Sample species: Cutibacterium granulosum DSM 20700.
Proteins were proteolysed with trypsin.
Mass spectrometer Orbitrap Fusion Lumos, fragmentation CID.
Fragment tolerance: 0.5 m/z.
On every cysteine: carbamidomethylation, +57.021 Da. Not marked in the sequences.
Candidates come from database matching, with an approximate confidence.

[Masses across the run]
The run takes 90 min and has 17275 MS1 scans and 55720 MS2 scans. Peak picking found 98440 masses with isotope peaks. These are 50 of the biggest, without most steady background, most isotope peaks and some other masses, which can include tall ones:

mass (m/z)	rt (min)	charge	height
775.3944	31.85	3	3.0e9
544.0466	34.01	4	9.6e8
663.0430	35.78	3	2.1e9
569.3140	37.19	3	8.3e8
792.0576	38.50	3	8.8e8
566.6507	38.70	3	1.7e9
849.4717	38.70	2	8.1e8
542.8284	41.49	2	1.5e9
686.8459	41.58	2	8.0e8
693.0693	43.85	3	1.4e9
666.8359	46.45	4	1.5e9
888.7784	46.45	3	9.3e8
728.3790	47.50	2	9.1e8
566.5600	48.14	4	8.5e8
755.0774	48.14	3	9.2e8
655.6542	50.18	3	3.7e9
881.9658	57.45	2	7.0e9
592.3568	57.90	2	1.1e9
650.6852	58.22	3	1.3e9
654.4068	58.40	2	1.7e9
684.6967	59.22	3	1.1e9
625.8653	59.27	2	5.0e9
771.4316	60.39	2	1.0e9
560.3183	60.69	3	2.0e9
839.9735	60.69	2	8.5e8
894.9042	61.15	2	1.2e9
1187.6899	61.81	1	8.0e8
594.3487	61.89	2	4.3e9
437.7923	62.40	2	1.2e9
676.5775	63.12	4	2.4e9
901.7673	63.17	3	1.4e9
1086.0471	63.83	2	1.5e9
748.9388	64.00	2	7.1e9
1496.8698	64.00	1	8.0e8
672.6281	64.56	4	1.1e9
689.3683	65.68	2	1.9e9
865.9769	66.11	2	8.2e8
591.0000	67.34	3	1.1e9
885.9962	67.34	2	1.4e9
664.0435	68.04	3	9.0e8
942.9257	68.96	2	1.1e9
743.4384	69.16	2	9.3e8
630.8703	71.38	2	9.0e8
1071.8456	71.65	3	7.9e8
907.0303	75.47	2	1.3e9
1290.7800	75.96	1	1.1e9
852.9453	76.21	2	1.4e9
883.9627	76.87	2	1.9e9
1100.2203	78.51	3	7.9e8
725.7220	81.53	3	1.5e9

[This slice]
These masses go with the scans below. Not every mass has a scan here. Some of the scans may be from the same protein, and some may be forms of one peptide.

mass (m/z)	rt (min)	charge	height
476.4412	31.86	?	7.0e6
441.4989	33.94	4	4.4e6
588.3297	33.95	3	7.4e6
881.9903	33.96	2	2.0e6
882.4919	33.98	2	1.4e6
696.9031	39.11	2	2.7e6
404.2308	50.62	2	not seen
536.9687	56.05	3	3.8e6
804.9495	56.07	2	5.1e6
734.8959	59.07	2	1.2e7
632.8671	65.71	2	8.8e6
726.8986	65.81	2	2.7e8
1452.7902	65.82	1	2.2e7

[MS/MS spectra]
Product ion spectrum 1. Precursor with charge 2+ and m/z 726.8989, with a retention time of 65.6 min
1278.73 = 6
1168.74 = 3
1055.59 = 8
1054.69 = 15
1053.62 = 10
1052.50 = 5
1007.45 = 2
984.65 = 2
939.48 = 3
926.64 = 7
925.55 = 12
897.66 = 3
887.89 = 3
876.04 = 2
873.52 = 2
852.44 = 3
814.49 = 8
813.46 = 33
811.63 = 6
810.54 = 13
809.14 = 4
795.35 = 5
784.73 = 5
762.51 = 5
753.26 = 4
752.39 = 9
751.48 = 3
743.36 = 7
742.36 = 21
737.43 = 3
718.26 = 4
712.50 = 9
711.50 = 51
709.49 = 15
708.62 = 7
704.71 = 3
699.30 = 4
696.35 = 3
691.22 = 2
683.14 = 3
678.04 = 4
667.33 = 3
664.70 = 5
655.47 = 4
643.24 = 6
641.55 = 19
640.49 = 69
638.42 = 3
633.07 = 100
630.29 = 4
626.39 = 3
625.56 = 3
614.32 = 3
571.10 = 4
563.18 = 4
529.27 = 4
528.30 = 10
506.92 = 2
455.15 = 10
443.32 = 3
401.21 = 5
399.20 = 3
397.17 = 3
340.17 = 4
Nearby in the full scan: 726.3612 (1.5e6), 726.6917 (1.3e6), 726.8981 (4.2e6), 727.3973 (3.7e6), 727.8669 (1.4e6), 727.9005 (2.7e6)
Candidate peptides:
1. GMPLEDVAPAALLR (99%)
Protein: Small ribosomal subunit protein uS5 (rpsE, U1ETP5)
What each peak is:
y12^2+ 633.07
y6 640.49
y7 711.50
b8 813.46
b7 742.36
y6 isotope 641.55
y10 1054.69
y8 810.54
y9 925.55
b5 528.30
y7 isotope 712.50
b8 isotope 814.49
y10 isotope 1055.59
y9 isotope 926.64
b7 isotope 743.36
y8 isotope 811.63
b6 643.24
b13 1278.73
b11 1052.50
y3 401.21
b8-H2O 795.35
b5 isotope 529.27
b4 399.20

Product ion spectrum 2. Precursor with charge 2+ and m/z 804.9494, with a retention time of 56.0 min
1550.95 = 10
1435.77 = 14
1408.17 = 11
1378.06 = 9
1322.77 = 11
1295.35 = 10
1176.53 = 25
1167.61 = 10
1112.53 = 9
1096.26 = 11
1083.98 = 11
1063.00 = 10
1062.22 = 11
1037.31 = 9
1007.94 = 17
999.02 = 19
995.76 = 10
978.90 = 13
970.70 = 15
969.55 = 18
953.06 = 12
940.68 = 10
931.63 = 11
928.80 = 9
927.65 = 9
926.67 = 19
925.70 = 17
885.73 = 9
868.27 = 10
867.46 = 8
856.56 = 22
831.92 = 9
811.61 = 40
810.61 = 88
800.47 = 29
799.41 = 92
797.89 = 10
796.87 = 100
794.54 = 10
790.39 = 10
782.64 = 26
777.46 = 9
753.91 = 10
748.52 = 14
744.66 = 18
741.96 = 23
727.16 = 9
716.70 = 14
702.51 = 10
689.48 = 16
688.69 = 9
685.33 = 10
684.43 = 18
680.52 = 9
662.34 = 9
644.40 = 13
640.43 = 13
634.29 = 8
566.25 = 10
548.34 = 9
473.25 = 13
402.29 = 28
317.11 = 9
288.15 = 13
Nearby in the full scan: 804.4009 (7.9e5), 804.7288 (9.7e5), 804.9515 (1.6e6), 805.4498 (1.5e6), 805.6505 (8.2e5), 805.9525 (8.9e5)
Against scan 1, the neutral mass is about 156.10 Da heavier. Shared peaks include scan 1's y6, y8 and y9. Shifted by that mass: that scan's b5 to 684.43 (b6 here), b6 to 799.41 (b7 here), b8 to 969.55 (b9 here).
Candidate peptides:
1. RGMPLEDVAPAALLR (90%)
Protein: Small ribosomal subunit protein uS5 (rpsE, U1ETP5)
What each peak is:
parent-NH3^2+ 796.87
b7 799.41
y8 810.61
y8 isotope 811.61
b7 isotope 800.47
b9 969.55
b6 684.43
y9 925.70
y6 640.43
y2 288.15
y11 1167.61
b6 isotope 685.33
y14^2+ 727.16

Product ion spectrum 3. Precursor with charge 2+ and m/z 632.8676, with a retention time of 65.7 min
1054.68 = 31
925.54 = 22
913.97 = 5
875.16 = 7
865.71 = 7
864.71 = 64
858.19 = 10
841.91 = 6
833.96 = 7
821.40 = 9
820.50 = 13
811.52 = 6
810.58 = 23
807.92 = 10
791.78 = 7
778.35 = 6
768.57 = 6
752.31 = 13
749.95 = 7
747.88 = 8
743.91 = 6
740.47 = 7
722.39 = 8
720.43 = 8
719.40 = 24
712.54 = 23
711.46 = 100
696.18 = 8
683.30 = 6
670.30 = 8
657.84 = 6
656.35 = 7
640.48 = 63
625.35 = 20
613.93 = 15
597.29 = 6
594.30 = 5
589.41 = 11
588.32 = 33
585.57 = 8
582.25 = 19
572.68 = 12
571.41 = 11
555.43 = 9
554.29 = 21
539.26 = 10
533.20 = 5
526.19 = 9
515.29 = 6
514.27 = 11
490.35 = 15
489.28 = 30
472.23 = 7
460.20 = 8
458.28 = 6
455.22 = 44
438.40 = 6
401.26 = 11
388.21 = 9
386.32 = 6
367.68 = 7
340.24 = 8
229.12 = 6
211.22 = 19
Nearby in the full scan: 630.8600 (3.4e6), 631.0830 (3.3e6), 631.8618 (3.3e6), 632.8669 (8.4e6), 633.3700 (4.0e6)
Compared with scan 1, this peptide measures about 188.06 Da lighter. The peaks in common include scan 1's y3, y6, y7, y8, y9 and y10. Shifted by that mass: scan 1's b4 to 211.22 (b2 here), b5 to 340.24 (b3 here), b6 to 455.22 (b4 here), b7 to 554.29 (b5 here), b8 to 625.35 (b6 here).
Candidate peptides:
1. PLEDVAPAALLR (99%)
Protein: Small ribosomal subunit protein uS5 (rpsE, U1ETP5)
What each peak is:
y7 711.46
y6 640.48
b4 455.22
y10 1054.68
y8 810.58
y7 isotope 712.54
y9 925.54
b5 554.29
b6 625.35
b2 211.22
y3 401.26
b5 isotope 555.43
b3 340.24
b7 722.39
y4 472.23
y8 isotope 811.52

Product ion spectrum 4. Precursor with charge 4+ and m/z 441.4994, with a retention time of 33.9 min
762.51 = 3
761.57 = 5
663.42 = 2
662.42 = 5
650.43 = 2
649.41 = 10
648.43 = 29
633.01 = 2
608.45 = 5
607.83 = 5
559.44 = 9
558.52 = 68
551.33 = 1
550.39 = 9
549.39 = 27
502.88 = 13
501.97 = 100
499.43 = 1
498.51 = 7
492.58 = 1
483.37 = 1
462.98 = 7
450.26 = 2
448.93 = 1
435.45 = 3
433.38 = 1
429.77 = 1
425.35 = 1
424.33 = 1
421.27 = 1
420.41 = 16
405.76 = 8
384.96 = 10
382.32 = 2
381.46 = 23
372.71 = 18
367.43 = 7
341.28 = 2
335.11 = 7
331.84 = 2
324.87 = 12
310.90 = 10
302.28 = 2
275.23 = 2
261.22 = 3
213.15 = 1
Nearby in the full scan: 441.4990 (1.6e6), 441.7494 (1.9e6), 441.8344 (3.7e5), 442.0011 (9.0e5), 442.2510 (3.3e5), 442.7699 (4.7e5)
Candidate peptides:
1. AVHAAVVLYAIHQQSR (90%)
Protein: CRISPR-associated protein CasB (L860_05630, A0A9X5LTX3)
What each peak is:
y8^2+ 501.97
y9^2+ 558.52
b7 648.43
b6 549.39
b8^2+ 381.46
y9^3+ or b8-H2O^2+ 372.71
y7^2+ 420.41
b7^2+ 324.87
b7 isotope 649.41
y6^2+ 384.96
b6 isotope 550.39
y10^3+ 405.76
y8^3+ 335.11
b10^2+ 498.51
b9^2+ 462.98
b8 761.57
y10^2+ 607.83
b8 isotope 762.51
b5 450.26

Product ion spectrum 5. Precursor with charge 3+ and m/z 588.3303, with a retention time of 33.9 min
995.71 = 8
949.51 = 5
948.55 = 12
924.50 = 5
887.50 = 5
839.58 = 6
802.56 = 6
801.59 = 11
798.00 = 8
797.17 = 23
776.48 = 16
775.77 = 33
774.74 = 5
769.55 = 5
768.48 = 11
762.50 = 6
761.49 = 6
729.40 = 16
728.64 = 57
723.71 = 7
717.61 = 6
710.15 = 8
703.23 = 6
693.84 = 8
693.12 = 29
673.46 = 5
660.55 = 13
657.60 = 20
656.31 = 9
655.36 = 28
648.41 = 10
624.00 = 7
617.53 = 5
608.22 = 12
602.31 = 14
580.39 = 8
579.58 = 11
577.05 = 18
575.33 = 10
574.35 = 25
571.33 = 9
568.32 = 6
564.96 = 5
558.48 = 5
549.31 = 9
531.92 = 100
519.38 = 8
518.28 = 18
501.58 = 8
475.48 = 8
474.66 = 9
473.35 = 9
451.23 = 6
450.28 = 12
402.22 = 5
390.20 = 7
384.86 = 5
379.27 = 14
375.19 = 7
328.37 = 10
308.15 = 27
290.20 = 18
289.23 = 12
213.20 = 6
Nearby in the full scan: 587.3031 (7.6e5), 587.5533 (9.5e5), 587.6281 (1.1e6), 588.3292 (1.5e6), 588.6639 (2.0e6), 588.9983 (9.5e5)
The same neutral mass as scan 4, in a different charge state and at about the same time. The peaks in common include that scan's b5, b6, b7, b8, y6^2+, y9^2+ and y10^2+.
Candidate peptides:
1. AVHAAVVLYAIHQQSR (99%)
Protein: CRISPR-associated protein CasB (L860_05630, A0A9X5LTX3)
What each peak is:
y14^3+ 531.92
y13^2+ 728.64
y12^2+ 693.12
y5 655.36
b3 308.15
y14^2+ 797.17
y11^2+ 657.60
b3-H2O 290.20
y4 518.28
b4 379.27
y10^2+ 608.22
b5 450.28
y6 768.48
y5^2+ 328.37
b7 648.41
y5 isotope 656.31
b6 549.31
b14^3+ or y8^2+ 501.58
b10 995.71
y4 isotope 519.38
y3 390.20
y7 839.58
b8 761.49
y6^2+ 384.86
y6 isotope 769.55
b9 924.50
y9^2+ 558.48

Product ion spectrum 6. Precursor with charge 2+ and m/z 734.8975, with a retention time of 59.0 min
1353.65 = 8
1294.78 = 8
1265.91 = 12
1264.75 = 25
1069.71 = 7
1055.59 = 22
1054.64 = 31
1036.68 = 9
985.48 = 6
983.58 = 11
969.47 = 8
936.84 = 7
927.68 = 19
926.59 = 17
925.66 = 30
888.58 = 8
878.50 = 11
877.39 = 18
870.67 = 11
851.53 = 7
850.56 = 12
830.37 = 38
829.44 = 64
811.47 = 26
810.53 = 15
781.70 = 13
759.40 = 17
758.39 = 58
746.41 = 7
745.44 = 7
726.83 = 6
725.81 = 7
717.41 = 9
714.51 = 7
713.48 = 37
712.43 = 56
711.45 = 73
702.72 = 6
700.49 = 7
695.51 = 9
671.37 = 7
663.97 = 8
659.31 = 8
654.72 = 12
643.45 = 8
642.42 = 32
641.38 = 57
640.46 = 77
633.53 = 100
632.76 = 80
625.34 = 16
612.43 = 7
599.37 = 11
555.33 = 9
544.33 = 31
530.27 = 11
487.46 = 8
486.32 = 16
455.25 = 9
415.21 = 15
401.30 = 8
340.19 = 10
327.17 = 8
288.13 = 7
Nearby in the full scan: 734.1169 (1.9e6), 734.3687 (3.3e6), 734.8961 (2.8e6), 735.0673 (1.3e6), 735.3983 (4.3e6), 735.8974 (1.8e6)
Against scan 1, this peptide measures about 16.00 Da heavier. Shared peaks include that scan's y3, y6, y7, y8, y9, y10 and y12^2+. Shifted by that mass: scan 1's b4 to 415.21, b5 to 544.33, b6 to 659.31, b7 to 758.39, b8 to 829.44.
Candidate peptides:
1. GM[Oxidation]PLEDVAPAALLR (99%)
Protein: Small ribosomal subunit protein uS5 (rpsE, U1ETP5)
What each peak is:
y12^2+ 632.76
y6 640.46
y7 711.45
b8 829.44
b7 758.39
b8 isotope 830.37
y10 1054.64
b5 544.33
y9 925.66
b8-H2O 811.47
y12 1264.75
y10 isotope 1055.59
y9 isotope 926.59
b7 isotope 759.40
y8 810.53
b4 415.21
y12 isotope 1265.91
y10-H2O 1036.68
y4-NH3 455.25
b6 659.31
y3 401.30
a10 969.47
b13 1294.78
y2 288.13
parent-H2O^2+ 725.81

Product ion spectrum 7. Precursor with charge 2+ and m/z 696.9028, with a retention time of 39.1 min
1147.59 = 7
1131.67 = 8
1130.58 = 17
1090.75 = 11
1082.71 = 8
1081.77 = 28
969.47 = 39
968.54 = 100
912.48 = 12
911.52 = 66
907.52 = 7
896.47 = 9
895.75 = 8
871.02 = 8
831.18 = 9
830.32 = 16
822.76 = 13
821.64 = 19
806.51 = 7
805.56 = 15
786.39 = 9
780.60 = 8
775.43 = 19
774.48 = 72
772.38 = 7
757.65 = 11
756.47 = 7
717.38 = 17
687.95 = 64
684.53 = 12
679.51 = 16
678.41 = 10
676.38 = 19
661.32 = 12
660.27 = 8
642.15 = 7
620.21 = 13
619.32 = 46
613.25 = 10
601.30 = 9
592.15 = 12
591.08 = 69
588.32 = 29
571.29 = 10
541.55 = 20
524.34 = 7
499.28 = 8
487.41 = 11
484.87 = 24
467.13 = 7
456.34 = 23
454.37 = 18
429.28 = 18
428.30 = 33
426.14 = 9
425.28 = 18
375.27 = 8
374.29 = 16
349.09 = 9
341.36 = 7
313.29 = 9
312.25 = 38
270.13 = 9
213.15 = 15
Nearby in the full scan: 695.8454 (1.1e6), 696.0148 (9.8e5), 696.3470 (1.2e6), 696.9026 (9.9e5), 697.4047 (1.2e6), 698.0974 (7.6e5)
Candidate peptides: no confident match

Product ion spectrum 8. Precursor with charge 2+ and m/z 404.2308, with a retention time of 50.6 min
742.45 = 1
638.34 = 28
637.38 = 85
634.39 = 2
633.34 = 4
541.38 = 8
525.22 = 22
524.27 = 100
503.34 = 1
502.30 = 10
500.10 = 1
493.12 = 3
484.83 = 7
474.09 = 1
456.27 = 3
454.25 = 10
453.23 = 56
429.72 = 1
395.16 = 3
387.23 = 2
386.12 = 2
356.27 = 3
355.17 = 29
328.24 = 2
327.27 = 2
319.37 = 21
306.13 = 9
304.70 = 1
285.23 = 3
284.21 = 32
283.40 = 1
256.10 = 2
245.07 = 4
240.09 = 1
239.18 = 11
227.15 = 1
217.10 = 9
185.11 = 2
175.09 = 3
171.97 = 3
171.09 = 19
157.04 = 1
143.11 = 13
Candidate peptides:
1. GLIAFMR (99%)
Protein: CRISPR-associated protein CasB (L860_05630, A0A9X5LTX3)
What each peak is:
y4 524.27
y5 637.38
y3 453.23
b3 284.21
b4 355.17
y5 isotope 638.34
y4 isotope 525.22
y5^2+ 319.37
b2 171.09
a2 143.11
b5 502.30
y3 isotope 454.25
y2 306.13
b6 633.34
b4 isotope 356.27
parent-H2O^2+ 395.16
y1 175.09
a3 256.10
b6 isotope 634.39
a4 327.27
b5 isotope 503.34

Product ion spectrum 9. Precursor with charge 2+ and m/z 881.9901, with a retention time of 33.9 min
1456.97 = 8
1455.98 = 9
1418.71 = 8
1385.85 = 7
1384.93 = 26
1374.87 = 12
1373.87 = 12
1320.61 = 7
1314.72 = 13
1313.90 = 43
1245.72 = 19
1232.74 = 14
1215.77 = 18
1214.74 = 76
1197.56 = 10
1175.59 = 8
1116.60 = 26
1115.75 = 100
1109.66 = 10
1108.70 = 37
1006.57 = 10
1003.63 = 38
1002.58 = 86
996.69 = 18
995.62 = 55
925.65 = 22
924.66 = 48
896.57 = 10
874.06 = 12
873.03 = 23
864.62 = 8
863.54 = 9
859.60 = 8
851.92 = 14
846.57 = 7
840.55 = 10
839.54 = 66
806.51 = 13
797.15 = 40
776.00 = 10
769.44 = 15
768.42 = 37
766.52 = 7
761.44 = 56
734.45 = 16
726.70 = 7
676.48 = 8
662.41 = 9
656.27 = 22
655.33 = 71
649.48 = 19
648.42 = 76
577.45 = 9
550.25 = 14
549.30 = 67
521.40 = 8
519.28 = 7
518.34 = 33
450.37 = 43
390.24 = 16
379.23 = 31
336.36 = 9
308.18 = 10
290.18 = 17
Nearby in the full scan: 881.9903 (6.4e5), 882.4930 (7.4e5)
The same neutral mass as scan 4, at another charge and at about the same time. The peaks in common include that scan's b5, b6, b7 and b8.
Candidate peptides:
1. AVHAAVVLYAIHQQSR (99%)
Protein: CRISPR-associated protein CasB (L860_05630, A0A9X5LTX3)
What each peak is:
y9 1115.75
y8 1002.58
b7 648.42
y10 1214.74
y5 655.33
b6 549.30
y7 839.54
b8 761.44
b10 995.62
b9 924.66
y11 1313.90
b5 450.37
y14^2+ 797.15
y8 isotope 1003.63
y6 768.42
b11 1108.70
y4 518.34
b4 379.23
y12 1384.93
y9 isotope 1116.60
parent-H2O^2+ 873.03
b9 isotope 925.65
y5 isotope 656.27
b12 1245.72
b7 isotope 649.48
y10 isotope 1215.77
b10 isotope 996.69
b3-H2O 290.18
y3 390.24
y6 isotope 769.44
b6 isotope 550.25
y11 isotope 1314.72
b13 isotope 1374.87
b13 1373.87
a9 896.57
y7 isotope 840.55
b11 isotope 1109.66
b3 308.18
y13 1455.98
y13 isotope 1456.97
a6 521.40
y4 isotope 519.28
y12 isotope 1385.85
y15^2+ 846.57

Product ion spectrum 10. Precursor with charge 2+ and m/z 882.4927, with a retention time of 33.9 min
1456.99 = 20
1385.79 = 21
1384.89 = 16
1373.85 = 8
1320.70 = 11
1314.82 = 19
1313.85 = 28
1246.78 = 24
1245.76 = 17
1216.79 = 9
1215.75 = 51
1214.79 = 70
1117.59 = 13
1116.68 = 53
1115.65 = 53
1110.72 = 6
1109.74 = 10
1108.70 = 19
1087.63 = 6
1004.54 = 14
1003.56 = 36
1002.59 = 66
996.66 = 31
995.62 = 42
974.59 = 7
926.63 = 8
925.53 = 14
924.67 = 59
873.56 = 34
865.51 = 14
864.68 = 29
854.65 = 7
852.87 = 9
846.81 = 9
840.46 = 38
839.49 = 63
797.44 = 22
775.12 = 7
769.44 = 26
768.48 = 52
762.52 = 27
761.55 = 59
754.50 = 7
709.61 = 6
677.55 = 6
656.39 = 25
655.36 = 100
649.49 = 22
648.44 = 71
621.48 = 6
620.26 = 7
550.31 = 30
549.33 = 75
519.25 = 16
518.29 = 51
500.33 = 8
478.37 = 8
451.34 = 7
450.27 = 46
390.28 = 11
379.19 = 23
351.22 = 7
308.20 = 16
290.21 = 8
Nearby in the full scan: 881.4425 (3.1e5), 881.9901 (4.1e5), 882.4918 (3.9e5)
Candidate peptides:
1. AVHAAVVLYAIHQQSR at M+1 (95%)
Protein: CRISPR-associated protein CasB (L860_05630, A0A9X5LTX3)
What each peak is:
y5 655.36
b6 549.33
b7 648.44
y10 1214.79
y8 1002.59
y7 839.49
b9 924.67
b8 761.55
y9 1115.65
y6 768.48
y10 isotope 1215.75
y4 518.29
b5 450.27
b10 995.62
y7 isotope 840.46
y8 isotope 1003.56
b10 isotope 996.66
b6 isotope 550.31
y11 1313.85
b8 isotope 762.52
y6 isotope 769.44
y5 isotope 656.39
b4 379.19
b7 isotope 649.49
y11 isotope 1314.82
b11 1108.70
b12 1245.76
y12 1384.89
y4 isotope 519.25
b3 308.20
b9 isotope 925.53
y3 390.28
b11 isotope 1109.74
y15^2+ 846.81
y4-H2O 500.33
b3-H2O 290.21
b13 1373.85
a4 351.22
b5 isotope 451.34

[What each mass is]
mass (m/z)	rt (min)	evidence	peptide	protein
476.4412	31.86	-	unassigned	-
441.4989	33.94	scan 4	AVHAAVVLYAIHQQSR	CRISPR-associated protein CasB (A0A9X5LTX3)
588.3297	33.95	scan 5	AVHAAVVLYAIHQQSR	CRISPR-associated protein CasB (A0A9X5LTX3)
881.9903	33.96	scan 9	AVHAAVVLYAIHQQSR	CRISPR-associated protein CasB (A0A9X5LTX3)
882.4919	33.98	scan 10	AVHAAVVLYAIHQQSR at M+1	CRISPR-associated protein CasB (A0A9X5LTX3)
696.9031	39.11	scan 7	unassigned	-
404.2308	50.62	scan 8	GLIAFMR	CRISPR-associated protein CasB (A0A9X5LTX3)
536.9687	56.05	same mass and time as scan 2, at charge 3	RGMPLEDVAPAALLR	rpsE
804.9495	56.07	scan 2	RGMPLEDVAPAALLR	rpsE
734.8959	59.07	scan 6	GM[Oxidation]PLEDVAPAALLR	rpsE
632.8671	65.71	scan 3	PLEDVAPAALLR	rpsE
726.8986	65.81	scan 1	GMPLEDVAPAALLR	rpsE
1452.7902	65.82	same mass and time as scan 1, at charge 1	GMPLEDVAPAALLR	rpsE

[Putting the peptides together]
- Scans 1, 2, 3 and 6: 3 peptides of Small ribosomal subunit protein uS5 (rpsE, U1ETP5). These scans cover residues 178-192 of its 212 residues.
- Scans 4, 5, 8, 9 and 10: 2 peptides of CRISPR-associated protein CasB (L860_05630, A0A9X5LTX3). These scans cover residues 79-94 and 148-154 of its 205 residues.